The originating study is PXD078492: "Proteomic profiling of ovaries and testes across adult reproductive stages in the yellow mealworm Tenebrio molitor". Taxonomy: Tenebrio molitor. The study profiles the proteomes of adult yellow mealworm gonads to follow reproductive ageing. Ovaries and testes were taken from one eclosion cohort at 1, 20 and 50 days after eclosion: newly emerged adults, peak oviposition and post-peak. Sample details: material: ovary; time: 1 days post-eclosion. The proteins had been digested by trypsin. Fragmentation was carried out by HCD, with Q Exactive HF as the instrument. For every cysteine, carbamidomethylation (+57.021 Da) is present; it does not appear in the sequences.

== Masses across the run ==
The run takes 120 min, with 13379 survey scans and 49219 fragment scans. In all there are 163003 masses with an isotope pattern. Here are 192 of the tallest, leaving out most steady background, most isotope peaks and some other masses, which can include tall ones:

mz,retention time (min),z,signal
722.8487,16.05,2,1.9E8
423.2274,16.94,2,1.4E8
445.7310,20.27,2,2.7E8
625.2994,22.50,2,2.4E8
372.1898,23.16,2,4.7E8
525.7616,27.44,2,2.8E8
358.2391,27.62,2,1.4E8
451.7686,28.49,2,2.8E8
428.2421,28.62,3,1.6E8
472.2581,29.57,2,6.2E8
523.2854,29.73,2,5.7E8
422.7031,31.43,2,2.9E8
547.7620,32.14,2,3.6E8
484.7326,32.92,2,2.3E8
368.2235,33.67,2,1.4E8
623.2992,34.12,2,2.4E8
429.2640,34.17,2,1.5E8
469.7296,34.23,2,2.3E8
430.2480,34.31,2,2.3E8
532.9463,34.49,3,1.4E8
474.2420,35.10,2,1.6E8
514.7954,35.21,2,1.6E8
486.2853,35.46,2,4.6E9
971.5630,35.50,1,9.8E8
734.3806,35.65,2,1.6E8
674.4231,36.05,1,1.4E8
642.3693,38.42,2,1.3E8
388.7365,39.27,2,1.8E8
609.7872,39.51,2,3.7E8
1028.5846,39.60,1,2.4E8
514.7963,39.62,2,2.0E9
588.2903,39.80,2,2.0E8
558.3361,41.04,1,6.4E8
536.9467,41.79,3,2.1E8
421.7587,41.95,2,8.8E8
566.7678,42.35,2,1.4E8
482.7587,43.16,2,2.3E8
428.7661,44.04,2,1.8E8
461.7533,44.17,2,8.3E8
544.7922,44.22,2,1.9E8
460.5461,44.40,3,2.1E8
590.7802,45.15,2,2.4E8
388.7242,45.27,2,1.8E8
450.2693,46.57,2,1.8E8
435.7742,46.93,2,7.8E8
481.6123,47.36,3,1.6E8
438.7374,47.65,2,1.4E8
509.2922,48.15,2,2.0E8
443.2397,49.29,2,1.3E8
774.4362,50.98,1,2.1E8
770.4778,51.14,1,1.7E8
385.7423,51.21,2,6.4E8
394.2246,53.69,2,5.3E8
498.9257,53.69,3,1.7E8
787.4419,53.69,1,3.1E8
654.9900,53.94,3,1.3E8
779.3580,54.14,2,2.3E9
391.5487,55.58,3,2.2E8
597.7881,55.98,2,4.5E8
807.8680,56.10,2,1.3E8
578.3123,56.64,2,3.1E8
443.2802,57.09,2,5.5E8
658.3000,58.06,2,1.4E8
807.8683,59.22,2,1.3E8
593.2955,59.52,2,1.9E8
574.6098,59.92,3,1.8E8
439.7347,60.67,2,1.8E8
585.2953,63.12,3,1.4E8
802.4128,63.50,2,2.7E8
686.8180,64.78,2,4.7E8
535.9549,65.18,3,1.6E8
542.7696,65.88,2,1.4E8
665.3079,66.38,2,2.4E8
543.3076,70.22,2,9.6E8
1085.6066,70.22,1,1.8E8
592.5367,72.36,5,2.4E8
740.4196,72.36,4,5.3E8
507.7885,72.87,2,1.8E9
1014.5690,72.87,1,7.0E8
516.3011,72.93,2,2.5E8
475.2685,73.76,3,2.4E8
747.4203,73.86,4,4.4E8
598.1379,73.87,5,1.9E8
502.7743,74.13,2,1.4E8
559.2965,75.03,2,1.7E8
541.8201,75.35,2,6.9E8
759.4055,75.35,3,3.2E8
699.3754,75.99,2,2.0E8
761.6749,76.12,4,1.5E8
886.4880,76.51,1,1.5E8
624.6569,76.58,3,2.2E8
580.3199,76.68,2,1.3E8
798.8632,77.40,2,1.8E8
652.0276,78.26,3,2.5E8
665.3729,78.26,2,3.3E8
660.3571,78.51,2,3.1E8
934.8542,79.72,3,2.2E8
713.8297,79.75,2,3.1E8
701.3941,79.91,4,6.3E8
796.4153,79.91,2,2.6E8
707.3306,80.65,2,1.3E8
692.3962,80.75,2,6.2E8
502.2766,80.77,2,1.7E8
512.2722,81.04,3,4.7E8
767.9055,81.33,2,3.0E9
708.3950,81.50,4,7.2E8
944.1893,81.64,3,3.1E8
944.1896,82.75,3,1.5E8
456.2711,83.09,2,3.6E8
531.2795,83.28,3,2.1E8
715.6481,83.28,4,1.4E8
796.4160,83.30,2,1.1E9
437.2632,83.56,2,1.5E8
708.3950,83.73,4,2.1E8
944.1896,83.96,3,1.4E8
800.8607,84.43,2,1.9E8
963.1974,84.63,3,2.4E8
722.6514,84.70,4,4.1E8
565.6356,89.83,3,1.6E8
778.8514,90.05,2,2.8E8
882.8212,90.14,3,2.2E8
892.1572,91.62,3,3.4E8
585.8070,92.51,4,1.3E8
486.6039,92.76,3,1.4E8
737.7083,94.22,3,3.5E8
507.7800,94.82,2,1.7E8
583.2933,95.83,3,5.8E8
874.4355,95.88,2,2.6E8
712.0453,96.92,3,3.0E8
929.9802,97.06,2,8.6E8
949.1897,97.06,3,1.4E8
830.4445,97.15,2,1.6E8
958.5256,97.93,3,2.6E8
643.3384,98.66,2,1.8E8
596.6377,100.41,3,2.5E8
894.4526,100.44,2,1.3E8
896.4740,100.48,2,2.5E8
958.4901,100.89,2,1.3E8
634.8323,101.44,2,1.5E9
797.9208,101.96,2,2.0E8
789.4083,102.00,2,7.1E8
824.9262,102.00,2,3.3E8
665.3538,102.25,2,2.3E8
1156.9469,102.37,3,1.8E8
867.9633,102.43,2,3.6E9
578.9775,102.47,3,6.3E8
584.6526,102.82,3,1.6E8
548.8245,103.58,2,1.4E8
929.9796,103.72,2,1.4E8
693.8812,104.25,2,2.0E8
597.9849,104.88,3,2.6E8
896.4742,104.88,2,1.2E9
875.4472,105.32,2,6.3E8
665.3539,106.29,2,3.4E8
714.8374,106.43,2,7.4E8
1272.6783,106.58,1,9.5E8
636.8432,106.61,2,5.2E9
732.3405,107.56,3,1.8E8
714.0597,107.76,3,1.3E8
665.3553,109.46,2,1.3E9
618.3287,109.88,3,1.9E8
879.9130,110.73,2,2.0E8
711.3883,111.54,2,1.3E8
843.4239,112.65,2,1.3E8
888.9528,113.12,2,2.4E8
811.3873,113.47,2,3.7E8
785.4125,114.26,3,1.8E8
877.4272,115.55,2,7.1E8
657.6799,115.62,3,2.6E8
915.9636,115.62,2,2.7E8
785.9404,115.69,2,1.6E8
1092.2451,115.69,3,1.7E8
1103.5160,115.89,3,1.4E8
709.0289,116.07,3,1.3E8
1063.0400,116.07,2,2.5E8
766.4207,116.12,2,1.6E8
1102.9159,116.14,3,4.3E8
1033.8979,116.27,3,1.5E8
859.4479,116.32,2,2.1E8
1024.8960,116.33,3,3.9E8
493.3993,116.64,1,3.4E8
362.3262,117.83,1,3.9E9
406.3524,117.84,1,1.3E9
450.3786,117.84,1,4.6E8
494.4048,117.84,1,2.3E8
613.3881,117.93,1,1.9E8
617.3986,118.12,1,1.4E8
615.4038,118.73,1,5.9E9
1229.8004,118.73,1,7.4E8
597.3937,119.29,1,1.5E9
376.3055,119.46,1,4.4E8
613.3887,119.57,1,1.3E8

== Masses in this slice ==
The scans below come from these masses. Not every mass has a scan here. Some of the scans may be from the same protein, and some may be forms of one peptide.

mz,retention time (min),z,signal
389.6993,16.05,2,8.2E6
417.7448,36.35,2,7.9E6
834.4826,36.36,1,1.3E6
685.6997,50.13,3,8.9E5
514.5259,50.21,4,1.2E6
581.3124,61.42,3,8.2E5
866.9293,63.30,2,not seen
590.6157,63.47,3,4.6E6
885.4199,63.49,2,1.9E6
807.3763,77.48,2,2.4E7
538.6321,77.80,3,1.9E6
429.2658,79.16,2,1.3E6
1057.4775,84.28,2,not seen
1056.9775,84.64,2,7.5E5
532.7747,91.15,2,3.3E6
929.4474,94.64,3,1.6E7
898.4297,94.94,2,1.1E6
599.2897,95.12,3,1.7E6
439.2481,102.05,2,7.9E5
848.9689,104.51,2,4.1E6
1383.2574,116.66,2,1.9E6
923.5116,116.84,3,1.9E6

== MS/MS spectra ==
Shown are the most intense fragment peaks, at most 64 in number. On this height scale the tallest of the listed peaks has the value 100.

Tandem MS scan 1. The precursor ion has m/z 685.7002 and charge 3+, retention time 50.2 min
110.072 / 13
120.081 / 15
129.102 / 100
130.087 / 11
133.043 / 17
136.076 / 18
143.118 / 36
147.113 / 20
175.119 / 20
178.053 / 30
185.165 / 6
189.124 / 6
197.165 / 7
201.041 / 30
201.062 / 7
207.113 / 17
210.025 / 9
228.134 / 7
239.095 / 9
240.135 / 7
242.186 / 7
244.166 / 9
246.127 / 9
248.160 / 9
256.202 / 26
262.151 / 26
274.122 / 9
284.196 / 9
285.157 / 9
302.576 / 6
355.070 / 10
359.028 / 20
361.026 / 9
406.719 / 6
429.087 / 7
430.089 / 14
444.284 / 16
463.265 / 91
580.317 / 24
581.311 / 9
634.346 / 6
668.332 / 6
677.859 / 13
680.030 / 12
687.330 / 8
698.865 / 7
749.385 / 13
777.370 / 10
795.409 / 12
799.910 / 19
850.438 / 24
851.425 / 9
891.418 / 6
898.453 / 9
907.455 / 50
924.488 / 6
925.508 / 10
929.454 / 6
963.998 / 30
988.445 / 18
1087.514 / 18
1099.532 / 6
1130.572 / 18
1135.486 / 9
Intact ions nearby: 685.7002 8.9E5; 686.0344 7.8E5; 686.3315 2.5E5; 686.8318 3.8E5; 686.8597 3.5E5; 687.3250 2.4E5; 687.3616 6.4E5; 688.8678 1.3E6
Top candidate: KLNTTTENIDIPARPESR
P(correct): 99%
Source protein: Choline transporter-like protein (GEV33_003302, A0A8J6LE79)
Explained peaks:
| m/z | ion |
|---|---|
| 175.119 | y1 |
| 262.151 | y2 |
| 406.719 | y7^2 |
| 463.265 | y8^2 |
| 634.346 | y11^2 |
| 698.865 | y12^2 |
| 749.385 | y13^2 |
| 799.910 | y14^2 |
| 850.438 | y15^2 |
| 907.455 | y16^2 |
| 963.998 | y17^2 |
| 242.186 | b2 |
| 1130.572 | b10 |
| 795.409 | y7-NH3 |
| 898.453 | y16-H2O^2 |
| 680.030 | parent-NH3^3 |

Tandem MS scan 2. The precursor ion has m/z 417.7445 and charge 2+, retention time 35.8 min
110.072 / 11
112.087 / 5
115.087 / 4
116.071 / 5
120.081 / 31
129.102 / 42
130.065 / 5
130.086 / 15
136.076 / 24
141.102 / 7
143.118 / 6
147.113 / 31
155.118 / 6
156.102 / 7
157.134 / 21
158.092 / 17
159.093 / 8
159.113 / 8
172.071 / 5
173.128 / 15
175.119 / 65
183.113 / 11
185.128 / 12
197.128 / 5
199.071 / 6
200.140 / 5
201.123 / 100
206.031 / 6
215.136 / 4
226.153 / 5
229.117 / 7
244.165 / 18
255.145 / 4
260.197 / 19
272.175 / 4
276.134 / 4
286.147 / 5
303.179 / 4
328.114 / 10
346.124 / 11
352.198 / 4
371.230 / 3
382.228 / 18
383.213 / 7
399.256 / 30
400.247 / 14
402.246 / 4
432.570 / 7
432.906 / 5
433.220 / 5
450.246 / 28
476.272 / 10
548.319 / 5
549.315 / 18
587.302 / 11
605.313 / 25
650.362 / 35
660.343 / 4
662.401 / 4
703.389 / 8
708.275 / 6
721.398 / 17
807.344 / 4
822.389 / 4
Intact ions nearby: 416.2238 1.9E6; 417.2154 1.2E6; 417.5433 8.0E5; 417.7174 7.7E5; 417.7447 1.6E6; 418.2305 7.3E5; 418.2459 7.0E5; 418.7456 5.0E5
Top candidate: LATVFQR
P(correct): 99%
Source protein: acetyl-CoA C-acetyltransferase (GEV33_013889, A0A8J6H6D4)
Explained peaks:
| m/z | ion |
|---|---|
| 175.119 | y1 |
| 303.179 | y2 |
| 450.246 | y3 |
| 549.315 | y4 |
| 650.362 | y5 |
| 721.398 | y6 |
| 185.128 | b2 |
| 158.092 | y1-NH3 |
| 433.220 | y3-NH3 |
| 703.389 | y6-H2O |
| 352.198 | y6-H2O^2 |
| 157.134 | a2 |
| 112.087 | R-NH3 immonium |
| 120.081 | F immonium |

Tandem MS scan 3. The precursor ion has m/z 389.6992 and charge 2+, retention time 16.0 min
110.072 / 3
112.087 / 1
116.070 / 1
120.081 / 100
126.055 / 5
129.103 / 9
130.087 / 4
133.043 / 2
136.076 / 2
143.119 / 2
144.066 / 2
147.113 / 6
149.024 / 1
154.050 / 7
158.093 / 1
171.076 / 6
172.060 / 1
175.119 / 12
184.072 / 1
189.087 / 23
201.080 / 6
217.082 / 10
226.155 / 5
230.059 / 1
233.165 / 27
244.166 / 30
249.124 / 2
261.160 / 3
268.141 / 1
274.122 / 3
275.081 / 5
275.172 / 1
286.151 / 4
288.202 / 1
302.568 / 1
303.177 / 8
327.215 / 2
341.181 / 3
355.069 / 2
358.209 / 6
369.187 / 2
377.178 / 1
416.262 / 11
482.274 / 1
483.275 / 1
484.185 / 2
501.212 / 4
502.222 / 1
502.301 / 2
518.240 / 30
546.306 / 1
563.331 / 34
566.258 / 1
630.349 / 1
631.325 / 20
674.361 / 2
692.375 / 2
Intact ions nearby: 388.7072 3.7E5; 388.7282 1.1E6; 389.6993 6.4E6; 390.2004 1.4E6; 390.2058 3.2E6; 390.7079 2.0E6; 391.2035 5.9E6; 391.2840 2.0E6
Top candidate: unknown

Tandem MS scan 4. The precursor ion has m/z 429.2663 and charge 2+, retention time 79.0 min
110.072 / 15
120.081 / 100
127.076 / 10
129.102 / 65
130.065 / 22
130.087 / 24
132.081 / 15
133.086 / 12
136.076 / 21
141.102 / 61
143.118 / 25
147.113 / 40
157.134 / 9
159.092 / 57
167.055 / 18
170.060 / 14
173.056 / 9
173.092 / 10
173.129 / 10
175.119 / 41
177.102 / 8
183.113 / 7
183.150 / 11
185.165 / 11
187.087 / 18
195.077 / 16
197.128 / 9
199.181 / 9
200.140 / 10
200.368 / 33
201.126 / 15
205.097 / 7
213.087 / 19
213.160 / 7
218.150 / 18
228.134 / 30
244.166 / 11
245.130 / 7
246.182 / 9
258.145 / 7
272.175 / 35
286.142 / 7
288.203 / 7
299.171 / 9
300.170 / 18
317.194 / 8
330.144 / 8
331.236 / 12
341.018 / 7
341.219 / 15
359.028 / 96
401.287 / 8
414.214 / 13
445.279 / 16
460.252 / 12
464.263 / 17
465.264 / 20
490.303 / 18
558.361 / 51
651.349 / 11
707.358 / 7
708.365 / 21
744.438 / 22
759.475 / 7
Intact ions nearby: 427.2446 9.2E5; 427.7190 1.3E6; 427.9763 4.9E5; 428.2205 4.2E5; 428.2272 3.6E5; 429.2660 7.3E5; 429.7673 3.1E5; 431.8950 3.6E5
Top candidate: IWGGIAIK
P(correct): 75%
Competing matches: WLIVAGAK, 5%
Different peptides fit this precursor.
Source protein: Uncharacterized protein (GEV33_013148, A0A8J6L881), if the peptide is right
Explained peaks for the first candidate:
| m/z | ion |
|---|---|
| 147.113 | y1 |
| 331.236 | y3 |
| 558.361 | y6 |
| 744.438 | y7 |
| 300.170 | b2 |
| 414.214 | b4 |
| 129.102 | y1-H2O |
| 130.087 | y1-NH3 |
| 272.175 | a2 |
| 228.134 | int. GGI |
| 299.171 | int. GGIA |
| 159.092 | W immonium |

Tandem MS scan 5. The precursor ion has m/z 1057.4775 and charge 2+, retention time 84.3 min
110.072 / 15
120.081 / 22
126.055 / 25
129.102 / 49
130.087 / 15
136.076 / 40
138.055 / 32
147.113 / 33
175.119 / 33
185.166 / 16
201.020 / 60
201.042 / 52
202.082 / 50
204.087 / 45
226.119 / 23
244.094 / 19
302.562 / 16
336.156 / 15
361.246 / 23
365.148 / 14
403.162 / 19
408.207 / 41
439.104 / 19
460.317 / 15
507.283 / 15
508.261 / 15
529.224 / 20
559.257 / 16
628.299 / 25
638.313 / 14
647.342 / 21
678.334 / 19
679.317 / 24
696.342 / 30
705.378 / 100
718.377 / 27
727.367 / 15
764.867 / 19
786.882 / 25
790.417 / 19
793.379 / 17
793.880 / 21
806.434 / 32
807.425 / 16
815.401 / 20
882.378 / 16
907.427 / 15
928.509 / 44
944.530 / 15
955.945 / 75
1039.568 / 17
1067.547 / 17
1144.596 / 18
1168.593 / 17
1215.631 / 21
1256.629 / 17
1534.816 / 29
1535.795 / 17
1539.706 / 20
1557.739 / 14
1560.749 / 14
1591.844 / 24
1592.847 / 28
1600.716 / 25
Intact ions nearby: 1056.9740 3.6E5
Top candidate: SNYTFDESTNFTPTVSSSK picked at isotope +2
P(correct): 99%
Source protein: Nuclear pore complex protein Nup98-Nup96 (GEV33_001547, A0A8J6LFZ0)
Explained peaks:
| m/z | ion |
|---|---|
| 147.113 | y1 |
| 408.207 | y4 |
| 507.283 | y5 |
| 705.378 | y7 |
| 806.434 | y8 |
| 1067.547 | y10 |
| 1168.593 | y11 |
| 955.945 | y17^2 |
| 202.082 | b2 |
| 365.148 | b3 |
| 129.102 | y1-H2O |
| 130.087 | y1-NH3 |
| 120.081 | F immonium |
| 136.076 | Y immonium |

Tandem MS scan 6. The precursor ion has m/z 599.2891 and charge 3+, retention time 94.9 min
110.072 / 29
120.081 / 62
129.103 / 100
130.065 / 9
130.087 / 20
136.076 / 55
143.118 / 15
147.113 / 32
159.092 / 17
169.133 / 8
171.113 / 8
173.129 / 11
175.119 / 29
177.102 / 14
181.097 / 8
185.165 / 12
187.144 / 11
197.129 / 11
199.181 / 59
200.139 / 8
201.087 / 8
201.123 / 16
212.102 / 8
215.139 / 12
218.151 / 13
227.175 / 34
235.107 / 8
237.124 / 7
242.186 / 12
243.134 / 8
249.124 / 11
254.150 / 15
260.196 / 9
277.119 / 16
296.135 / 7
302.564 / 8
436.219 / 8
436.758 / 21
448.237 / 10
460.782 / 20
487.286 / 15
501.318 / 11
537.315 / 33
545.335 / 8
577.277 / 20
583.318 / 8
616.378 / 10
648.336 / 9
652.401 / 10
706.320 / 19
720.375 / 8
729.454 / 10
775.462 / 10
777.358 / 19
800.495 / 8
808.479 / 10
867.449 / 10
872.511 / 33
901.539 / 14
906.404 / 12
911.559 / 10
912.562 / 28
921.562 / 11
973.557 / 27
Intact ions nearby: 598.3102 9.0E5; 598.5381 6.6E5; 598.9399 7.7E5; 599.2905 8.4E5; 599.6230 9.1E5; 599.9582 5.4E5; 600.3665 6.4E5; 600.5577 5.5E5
Top candidate: YKNELLEEAEECLR
P(correct): 99%
Source protein: Nuclear pore complex protein Nup98-Nup96 (GEV33_001547, A0A8J6LFZ0)
Explained peaks:
| m/z | ion |
|---|---|
| 175.119 | y1 |
| 448.237 | y3 |
| 577.277 | y4 |
| 706.320 | y5 |
| 777.358 | y6 |
| 906.404 | y7 |
| 648.336 | b5 |
| 136.076 | Y immonium |

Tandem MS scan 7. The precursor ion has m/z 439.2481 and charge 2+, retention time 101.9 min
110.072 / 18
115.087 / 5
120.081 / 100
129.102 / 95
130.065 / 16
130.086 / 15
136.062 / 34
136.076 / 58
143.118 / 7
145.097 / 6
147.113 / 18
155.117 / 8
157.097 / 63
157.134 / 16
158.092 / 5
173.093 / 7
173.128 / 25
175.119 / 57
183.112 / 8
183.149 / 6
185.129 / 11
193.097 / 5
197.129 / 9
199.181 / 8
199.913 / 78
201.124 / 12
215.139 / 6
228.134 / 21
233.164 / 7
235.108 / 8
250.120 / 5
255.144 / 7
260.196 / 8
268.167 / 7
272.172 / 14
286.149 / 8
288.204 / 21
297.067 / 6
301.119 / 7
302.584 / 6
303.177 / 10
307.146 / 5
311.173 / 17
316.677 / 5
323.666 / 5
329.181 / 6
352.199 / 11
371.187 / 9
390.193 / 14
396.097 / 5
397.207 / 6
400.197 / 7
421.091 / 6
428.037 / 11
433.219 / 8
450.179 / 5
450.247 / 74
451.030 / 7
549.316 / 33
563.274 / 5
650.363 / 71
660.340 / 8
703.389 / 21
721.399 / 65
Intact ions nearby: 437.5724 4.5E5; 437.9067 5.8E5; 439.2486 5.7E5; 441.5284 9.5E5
Against scan 2, the neutral mass is about 43.01 Da heavier. Recurring here: that scan's y1, y2, y3, y4, y5 and y6. Shifted by that mass: that scan's b2 to 228.134.
Top candidate: [Carbamyl]-LATVFQR
P(correct): 90%
Source protein: acetyl-CoA C-acetyltransferase (GEV33_013889, A0A8J6H6D4)
Explained peaks:
| m/z | ion |
|---|---|
| 175.119 | y1 |
| 303.177 | y2 |
| 450.247 | y3 |
| 549.316 | y4 |
| 650.363 | y5 |
| 721.399 | y6 |
| 157.097 | b1 |
| 228.134 | b2 |
| 329.181 | b3 |
| 158.092 | y1-NH3 |
| 286.149 | y2-NH3 |
| 433.219 | y3-NH3 |
| 316.677 | y5-H2O^2 |
| 352.199 | y6-H2O^2 |
| 311.173 | b3-H2O |
| 129.102 | a1 |
| 145.097 | int. AT-CO |
| 173.093 | int. AT |
| 173.128 | int. TV-CO |
| 183.112 | int. TV-H2O |
| 201.124 | int. TV |
| 120.081 | F immonium |

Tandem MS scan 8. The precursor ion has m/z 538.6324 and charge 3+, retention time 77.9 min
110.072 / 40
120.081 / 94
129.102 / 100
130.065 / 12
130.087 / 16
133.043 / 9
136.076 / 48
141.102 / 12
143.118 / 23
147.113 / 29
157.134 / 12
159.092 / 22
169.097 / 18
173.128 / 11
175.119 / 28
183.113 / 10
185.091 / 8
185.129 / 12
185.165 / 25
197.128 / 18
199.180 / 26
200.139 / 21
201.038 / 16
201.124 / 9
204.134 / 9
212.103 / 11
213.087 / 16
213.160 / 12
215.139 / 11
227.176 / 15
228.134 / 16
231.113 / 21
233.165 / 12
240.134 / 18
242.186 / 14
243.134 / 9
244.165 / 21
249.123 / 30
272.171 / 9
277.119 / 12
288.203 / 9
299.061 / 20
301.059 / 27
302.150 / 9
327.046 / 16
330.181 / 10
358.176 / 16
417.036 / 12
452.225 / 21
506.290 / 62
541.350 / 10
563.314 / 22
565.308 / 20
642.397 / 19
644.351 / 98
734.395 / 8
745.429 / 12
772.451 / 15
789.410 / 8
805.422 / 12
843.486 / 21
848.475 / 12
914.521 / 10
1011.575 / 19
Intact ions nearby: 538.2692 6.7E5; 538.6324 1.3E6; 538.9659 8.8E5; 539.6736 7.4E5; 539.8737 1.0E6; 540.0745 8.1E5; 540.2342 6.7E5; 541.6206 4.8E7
Top candidate: EFVLNPAAKPFQPR
P(correct): 99%
Source protein: LsmAD domain-containing protein (GEV33_007177, A0A8J6HJ57)
Explained peaks:
| m/z | ion |
|---|---|
| 175.119 | y1 |
| 272.171 | y2 |
| 644.351 | y5 |
| 772.451 | y6 |
| 843.486 | y7 |
| 914.521 | y8 |
| 1011.575 | y9 |
| 506.290 | y9^2 |
| 563.314 | y10^2 |
| 277.119 | b2 |
| 358.176 | b3-H2O |
| 249.123 | a2 |
| 240.134 | int. PAA |
| 120.081 | F immonium |

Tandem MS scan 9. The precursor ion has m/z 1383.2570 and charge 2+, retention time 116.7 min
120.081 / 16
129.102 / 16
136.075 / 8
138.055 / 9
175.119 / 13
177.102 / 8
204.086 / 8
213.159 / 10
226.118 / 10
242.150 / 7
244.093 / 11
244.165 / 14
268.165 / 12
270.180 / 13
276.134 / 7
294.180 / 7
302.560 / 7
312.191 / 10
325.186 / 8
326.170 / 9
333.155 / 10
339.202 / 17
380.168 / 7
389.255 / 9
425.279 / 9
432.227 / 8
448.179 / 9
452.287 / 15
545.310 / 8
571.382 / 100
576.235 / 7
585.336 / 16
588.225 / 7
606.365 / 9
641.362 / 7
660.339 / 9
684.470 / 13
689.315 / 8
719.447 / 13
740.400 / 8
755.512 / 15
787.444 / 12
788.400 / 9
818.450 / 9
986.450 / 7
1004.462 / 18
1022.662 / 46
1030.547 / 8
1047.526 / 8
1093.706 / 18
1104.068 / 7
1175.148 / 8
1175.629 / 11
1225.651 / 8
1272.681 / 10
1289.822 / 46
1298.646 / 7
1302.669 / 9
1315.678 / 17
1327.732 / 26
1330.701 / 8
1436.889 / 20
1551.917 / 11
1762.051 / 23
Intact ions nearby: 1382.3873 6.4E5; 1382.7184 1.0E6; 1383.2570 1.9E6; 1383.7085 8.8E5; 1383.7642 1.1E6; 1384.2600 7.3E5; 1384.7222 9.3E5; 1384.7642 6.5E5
Top candidate: IVGFQDGATDPIDFPVAPAVAIPTLLK
P(correct): 99%
Source protein: acetyl-CoA C-acetyltransferase (GEV33_013889, A0A8J6H6D4)
Explained peaks:
| m/z | ion |
|---|---|
| 571.382 | y5 |
| 684.470 | y6 |
| 755.512 | y7 |
| 1022.662 | y10 |
| 1093.706 | y11 |
| 1289.822 | y13 |
| 1436.889 | y14 |
| 1551.917 | y15 |
| 1762.051 | y17 |
| 1175.148 | y23^2 |
| 213.159 | b2 |
| 270.180 | b3 |
| 545.310 | b5 |
| 660.339 | b6 |
| 788.400 | b8 |
| 1004.462 | b10 |
| 129.102 | y1-H2O |
| 986.450 | b10-H2O |
| 242.150 | int. AVA |
| 244.093 | int. QD |
| 268.165 | int. PVA |
| 276.134 | int. FQ |
| 294.180 | int. IPT-H2O |
| 312.191 | int. IPT |
| 326.170 | int. DPI |
| 333.155 | int. GFQ |
| 339.202 | int. VAPA |
| 425.279 | int. IPTL |
| 432.227 | int. VGFQ |
| 452.287 | int. PAVAI |
| 120.081 | F immonium |

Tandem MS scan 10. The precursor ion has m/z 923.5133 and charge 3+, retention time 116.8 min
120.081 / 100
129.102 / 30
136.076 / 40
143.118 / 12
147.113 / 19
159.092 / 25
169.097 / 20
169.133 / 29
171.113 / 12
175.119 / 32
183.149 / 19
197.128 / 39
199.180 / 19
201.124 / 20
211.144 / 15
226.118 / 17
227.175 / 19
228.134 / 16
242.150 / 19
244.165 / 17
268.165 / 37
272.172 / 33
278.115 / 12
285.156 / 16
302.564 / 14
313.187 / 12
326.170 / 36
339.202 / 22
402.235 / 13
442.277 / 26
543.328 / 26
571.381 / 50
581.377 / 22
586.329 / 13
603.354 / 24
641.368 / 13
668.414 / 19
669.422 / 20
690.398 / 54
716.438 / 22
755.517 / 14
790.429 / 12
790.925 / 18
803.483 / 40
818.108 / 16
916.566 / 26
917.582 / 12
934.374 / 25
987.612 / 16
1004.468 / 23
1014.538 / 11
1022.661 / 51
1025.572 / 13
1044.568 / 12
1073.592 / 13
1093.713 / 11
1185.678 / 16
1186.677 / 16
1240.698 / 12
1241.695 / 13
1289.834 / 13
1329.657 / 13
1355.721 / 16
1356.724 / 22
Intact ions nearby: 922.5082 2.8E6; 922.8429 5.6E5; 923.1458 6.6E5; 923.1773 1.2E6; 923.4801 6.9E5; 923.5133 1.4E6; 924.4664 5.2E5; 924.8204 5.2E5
Top candidate: IVGFQDGATDPIDFPVAPAVAIPTLLK picked at isotope +3
P(correct): 90%
Source protein: acetyl-CoA C-acetyltransferase (GEV33_013889, A0A8J6H6D4)
Explained peaks:
| m/z | ion |
|---|---|
| 147.113 | y1 |
| 571.381 | y5 |
| 755.517 | y7 |
| 1022.661 | y10 |
| 1093.713 | y11 |
| 1289.834 | y13 |
| 1004.468 | b10 |
| 1329.657 | b13 |
| 129.102 | y1-H2O |
| 242.150 | int. AVA |
| 268.165 | int. PVA |
| 326.170 | int. DPI |
| 339.202 | int. VAPA |
| 120.081 | F immonium |

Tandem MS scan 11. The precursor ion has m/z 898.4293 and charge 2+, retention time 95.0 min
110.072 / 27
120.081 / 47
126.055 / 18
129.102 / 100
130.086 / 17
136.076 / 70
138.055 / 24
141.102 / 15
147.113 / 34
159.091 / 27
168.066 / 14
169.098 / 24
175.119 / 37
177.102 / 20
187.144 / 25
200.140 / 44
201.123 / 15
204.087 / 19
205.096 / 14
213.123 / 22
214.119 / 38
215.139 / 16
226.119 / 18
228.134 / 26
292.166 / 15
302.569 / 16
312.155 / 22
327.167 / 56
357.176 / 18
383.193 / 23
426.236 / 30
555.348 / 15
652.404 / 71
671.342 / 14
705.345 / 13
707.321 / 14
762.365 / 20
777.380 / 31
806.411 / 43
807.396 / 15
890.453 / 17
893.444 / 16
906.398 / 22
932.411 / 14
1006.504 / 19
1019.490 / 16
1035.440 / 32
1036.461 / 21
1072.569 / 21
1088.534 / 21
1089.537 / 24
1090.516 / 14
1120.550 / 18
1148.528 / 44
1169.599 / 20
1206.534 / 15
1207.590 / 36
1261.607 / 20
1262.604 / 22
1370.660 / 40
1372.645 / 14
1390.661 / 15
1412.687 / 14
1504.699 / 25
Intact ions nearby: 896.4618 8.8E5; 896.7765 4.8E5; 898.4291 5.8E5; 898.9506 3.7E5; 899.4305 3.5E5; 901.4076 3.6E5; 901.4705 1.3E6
Top candidate: YKNELLEEAEECLR
P(correct): 99%
Source protein: Nuclear pore complex protein Nup98-Nup96 (GEV33_001547, A0A8J6LFZ0)
Explained peaks:
| m/z | ion |
|---|---|
| 175.119 | y1 |
| 906.398 | y7 |
| 1035.440 | y8 |
| 1148.528 | y9 |
| 1261.607 | y10 |
| 1390.661 | y11 |
| 1504.699 | y12 |
| 292.166 | b2 |
| 890.453 | b7 |
| 1019.490 | b8 |
| 1372.645 | y11-H2O |
| 136.076 | Y immonium |
| 1262.604 | y10 iso1 |

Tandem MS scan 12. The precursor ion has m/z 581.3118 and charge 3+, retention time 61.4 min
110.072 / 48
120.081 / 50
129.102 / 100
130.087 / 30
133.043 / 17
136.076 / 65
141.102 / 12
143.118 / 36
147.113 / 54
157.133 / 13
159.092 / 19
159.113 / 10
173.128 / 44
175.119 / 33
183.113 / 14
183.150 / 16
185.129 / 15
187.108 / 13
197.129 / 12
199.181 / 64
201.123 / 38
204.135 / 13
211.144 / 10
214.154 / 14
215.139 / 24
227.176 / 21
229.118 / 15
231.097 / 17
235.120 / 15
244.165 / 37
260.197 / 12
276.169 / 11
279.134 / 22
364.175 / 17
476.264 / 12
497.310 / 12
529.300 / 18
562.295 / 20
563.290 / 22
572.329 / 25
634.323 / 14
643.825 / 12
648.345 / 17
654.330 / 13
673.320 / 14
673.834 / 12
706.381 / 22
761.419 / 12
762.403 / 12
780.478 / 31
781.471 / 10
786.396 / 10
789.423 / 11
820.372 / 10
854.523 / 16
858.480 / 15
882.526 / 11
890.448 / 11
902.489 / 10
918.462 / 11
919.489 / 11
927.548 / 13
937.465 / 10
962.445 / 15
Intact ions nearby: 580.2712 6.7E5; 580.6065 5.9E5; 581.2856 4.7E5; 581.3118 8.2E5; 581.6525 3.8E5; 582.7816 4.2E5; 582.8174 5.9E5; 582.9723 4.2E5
Top candidate: EVIIYPDDGNKPPVGK picked at isotope +1
P(correct): 75%
Source protein: Nuclear pore complex protein Nup98-Nup96 (GEV33_001547, A0A8J6LFZ0), if the peptide is right
Explained peaks:
| m/z | ion |
|---|---|
| 147.113 | y1 |
| 204.135 | y2 |
| 497.310 | y5 |
| 562.295 | y11^2 |
| 643.825 | y12^2 |
| 229.118 | b2 |
| 129.102 | y1-H2O |
| 130.087 | y1-NH3 |
| 187.108 | y2-NH3 |
| 201.123 | a2 |
| 136.076 | Y immonium |

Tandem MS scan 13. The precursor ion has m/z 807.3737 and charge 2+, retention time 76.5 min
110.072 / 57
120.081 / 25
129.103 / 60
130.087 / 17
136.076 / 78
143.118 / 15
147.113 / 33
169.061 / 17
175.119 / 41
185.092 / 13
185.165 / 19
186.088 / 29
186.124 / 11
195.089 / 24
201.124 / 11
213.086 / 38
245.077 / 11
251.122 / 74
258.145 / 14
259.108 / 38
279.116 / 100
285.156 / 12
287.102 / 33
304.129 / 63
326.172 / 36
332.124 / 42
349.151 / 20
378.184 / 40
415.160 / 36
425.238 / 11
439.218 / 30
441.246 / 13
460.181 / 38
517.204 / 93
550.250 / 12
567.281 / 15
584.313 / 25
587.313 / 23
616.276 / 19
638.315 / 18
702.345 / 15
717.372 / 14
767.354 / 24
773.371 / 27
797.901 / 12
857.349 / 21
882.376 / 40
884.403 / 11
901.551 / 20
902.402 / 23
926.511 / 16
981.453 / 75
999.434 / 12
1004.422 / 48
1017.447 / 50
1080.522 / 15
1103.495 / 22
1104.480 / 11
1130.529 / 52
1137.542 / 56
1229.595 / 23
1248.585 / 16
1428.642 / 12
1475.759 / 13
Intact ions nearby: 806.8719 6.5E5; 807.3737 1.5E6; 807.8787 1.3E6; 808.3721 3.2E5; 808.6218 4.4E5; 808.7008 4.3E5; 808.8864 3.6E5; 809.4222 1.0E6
Top candidate: GQPDLVFSSDEEYK
P(correct): 90%
Source protein: acetyl-CoA C-acetyltransferase (GEV33_013889, A0A8J6H6D4)
Explained peaks:
| m/z | ion |
|---|---|
| 147.113 | y1 |
| 439.218 | y3 |
| 857.349 | y7 |
| 1004.422 | y8 |
| 1103.495 | y9 |
| 1428.642 | y12 |
| 186.088 | b2 |
| 129.103 | y1-H2O |
| 130.087 | y1-NH3 |
| 550.250 | y4-H2O |
| 169.061 | b2-NH3 |
| 120.081 | F immonium |
| 136.076 | Y immonium |

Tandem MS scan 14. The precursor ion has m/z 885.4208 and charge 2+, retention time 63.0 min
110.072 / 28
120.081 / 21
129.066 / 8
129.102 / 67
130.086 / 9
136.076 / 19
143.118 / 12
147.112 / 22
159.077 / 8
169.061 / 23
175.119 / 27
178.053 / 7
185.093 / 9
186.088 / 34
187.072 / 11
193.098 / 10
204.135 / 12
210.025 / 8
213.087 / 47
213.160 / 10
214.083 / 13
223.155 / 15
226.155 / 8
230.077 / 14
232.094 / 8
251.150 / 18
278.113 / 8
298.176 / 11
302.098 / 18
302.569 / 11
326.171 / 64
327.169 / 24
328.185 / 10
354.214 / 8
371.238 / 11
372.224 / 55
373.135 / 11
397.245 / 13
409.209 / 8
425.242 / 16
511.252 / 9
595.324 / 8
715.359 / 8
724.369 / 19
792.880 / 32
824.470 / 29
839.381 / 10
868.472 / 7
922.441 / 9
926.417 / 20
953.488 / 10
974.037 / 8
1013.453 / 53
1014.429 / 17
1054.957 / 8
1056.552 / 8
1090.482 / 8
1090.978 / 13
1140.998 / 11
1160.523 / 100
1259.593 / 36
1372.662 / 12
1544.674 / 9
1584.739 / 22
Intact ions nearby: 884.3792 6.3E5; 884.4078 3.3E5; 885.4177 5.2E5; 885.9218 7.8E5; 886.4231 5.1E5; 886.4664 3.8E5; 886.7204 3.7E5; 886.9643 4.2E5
Compared with scan 13, the neutral mass is about 156.09 Da heavier. Recurring here: scan 13's b2. Moved by the same mass: that scan's y3 to 595.324 (y4 here), y7 to 1013.453 (y8 here), y8 to 1160.523 (y9 here), y9 to 1259.593 (y10 here), y12 to 1584.739 (y13 here).
Top candidate: GQPDLVFSSDEEYKR
P(correct): 99%
Source protein: acetyl-CoA C-acetyltransferase (GEV33_013889, A0A8J6H6D4)
Explained peaks:
| m/z | ion |
|---|---|
| 175.119 | y1 |
| 595.324 | y4 |
| 724.369 | y5 |
| 839.381 | y6 |
| 926.417 | y7 |
| 1013.453 | y8 |
| 1160.523 | y9 |
| 1259.593 | y10 |
| 1372.662 | y11 |
| 1584.739 | y13 |
| 792.880 | y13^2 |
| 186.088 | b2 |
| 511.252 | b5 |
| 169.061 | b2-NH3 |
| 326.171 | int. PDL |
| 328.185 | int. DLV |
| 425.242 | int. PDLV |
| 120.081 | F immonium |
| 136.076 | Y immonium |

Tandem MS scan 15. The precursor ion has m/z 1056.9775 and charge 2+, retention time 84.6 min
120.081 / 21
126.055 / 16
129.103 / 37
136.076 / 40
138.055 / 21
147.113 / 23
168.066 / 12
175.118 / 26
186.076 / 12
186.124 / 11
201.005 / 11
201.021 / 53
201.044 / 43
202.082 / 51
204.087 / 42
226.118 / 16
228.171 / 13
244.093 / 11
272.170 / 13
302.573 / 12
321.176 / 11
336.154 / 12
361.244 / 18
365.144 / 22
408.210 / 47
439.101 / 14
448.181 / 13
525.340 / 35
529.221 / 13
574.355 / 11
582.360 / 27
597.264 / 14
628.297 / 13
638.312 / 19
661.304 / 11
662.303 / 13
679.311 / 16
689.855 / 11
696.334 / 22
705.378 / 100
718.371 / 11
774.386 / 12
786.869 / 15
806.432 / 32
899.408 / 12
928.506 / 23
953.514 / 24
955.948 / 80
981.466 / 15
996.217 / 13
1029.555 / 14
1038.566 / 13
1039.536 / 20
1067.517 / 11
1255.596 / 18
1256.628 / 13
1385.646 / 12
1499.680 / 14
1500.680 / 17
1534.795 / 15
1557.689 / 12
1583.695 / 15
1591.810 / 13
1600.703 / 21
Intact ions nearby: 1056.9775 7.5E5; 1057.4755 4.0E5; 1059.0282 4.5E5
Top candidate: SNYTFDESTNFTPTVSSSK picked at isotope +1
P(correct): 99%
Source protein: Nuclear pore complex protein Nup98-Nup96 (GEV33_001547, A0A8J6LFZ0)
Explained peaks:
| m/z | ion |
|---|---|
| 147.113 | y1 |
| 321.176 | y3 |
| 408.210 | y4 |
| 705.378 | y7 |
| 806.432 | y8 |
| 1067.517 | y10 |
| 1255.596 | y12 |
| 1499.680 | y14 |
| 955.948 | y17^2 |
| 202.082 | b2 |
| 365.144 | b3 |
| 129.103 | y1-H2O |
| 448.181 | b4-H2O |
| 120.081 | F immonium |
| 136.076 | Y immonium |
| 1500.680 | y14 iso1 |

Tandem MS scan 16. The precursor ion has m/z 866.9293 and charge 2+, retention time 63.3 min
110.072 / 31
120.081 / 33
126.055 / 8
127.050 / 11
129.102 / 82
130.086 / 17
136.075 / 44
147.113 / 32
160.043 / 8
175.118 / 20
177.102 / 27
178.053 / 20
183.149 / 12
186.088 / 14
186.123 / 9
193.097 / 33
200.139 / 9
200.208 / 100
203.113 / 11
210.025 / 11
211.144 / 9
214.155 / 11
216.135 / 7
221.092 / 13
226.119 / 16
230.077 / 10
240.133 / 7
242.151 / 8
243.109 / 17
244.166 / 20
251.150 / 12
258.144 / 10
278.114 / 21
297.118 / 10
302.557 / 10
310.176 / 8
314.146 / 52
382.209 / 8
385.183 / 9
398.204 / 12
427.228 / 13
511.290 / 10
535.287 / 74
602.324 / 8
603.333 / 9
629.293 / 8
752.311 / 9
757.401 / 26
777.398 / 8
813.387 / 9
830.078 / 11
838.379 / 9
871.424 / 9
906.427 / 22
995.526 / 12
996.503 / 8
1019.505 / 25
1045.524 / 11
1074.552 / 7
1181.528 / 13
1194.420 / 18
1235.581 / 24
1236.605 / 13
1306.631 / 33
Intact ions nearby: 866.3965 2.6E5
Top candidate: ANQIASEIENQPQYK
P(correct): 99%
Source protein: LsmAD domain-containing protein (GEV33_007177, A0A8J6HJ57)
Explained peaks:
| m/z | ion |
|---|---|
| 147.113 | y1 |
| 310.176 | y2 |
| 535.287 | y4 |
| 777.398 | y6 |
| 906.427 | y7 |
| 1019.505 | y8 |
| 1235.581 | y10 |
| 1306.631 | y11 |
| 186.088 | b2 |
| 314.146 | b3 |
| 427.228 | b4 |
| 129.102 | y1-H2O |
| 130.086 | y1-NH3 |
| 297.118 | b3-NH3 |
| 1181.528 | b11-NH3 |
| 136.075 | Y immonium |

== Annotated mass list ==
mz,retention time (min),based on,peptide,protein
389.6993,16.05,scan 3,unknown,-
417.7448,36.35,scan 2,LATVFQR,acetyl-CoA C-acetyltransferase (A0A8J6H6D4)
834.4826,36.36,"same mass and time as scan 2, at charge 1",LATVFQR,acetyl-CoA C-acetyltransferase (A0A8J6H6D4)
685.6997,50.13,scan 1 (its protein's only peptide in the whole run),KLNTTTENIDIPARPESR,Choline transporter-like protein (A0A8J6LE79) (rests on one peptide)
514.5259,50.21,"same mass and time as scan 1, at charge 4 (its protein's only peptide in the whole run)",KLNTTTENIDIPARPESR,Choline transporter-like protein (A0A8J6LE79) (rests on one peptide)
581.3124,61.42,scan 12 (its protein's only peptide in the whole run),EVIIYPDDGNKPPVGK picked at isotope +1 (uncertain),"Nuclear pore complex protein Nup98-Nup96 (A0A8J6LFZ0), if the peptide is right (rests on one peptide)"
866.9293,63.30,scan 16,ANQIASEIENQPQYK,LsmAD domain-containing protein (A0A8J6HJ57)
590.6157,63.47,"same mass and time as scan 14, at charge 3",GQPDLVFSSDEEYKR,acetyl-CoA C-acetyltransferase (A0A8J6H6D4)
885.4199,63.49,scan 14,GQPDLVFSSDEEYKR,acetyl-CoA C-acetyltransferase (A0A8J6H6D4)
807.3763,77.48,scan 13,GQPDLVFSSDEEYK,acetyl-CoA C-acetyltransferase (A0A8J6H6D4)
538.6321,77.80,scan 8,EFVLNPAAKPFQPR,LsmAD domain-containing protein (A0A8J6HJ57)
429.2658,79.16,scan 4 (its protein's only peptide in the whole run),IWGGIAIK (uncertain),"Uncharacterized protein (A0A8J6L881), if the peptide is right (rests on one peptide)"
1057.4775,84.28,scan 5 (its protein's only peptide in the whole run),SNYTFDESTNFTPTVSSSK picked at isotope +2,Nuclear pore complex protein Nup98-Nup96 (A0A8J6LFZ0) (rests on one peptide)
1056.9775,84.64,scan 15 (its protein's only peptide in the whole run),SNYTFDESTNFTPTVSSSK picked at isotope +1,Nuclear pore complex protein Nup98-Nup96 (A0A8J6LFZ0) (rests on one peptide)
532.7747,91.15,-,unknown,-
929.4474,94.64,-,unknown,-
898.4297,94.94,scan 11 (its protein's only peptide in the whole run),YKNELLEEAEECLR,Nuclear pore complex protein Nup98-Nup96 (A0A8J6LFZ0) (rests on one peptide)
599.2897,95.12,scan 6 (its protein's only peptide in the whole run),YKNELLEEAEECLR,Nuclear pore complex protein Nup98-Nup96 (A0A8J6LFZ0) (rests on one peptide)
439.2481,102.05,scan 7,[Carbamyl]-LATVFQR,acetyl-CoA C-acetyltransferase (A0A8J6H6D4)
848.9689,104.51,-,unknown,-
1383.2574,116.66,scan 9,IVGFQDGATDPIDFPVAPAVAIPTLLK,acetyl-CoA C-acetyltransferase (A0A8J6H6D4)
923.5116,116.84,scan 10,IVGFQDGATDPIDFPVAPAVAIPTLLK picked at isotope +3,acetyl-CoA C-acetyltransferase (A0A8J6H6D4)

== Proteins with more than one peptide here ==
- Scans 2, 7, 9, 10, 13 and 14: 4 peptides of acetyl-CoA C-acetyltransferase (GEV33_013889, A0A8J6H6D4). These scans cover residues 229-243, 252-258 and 297-323 of its 1481 residues.
- Scans 5, 6, 11 and 15: 2 peptides of Nuclear pore complex protein Nup98-Nup96 (GEV33_001547, A0A8J6LFZ0). These scans cover residues 570-583 and 641-659 of its 1620 residues. Scan 12 may belong here too.
- Scans 8 and 16: 2 peptides of LsmAD domain-containing protein (GEV33_007177, A0A8J6HJ57). These scans cover residues 42-56 and 349-362 of its 573 residues.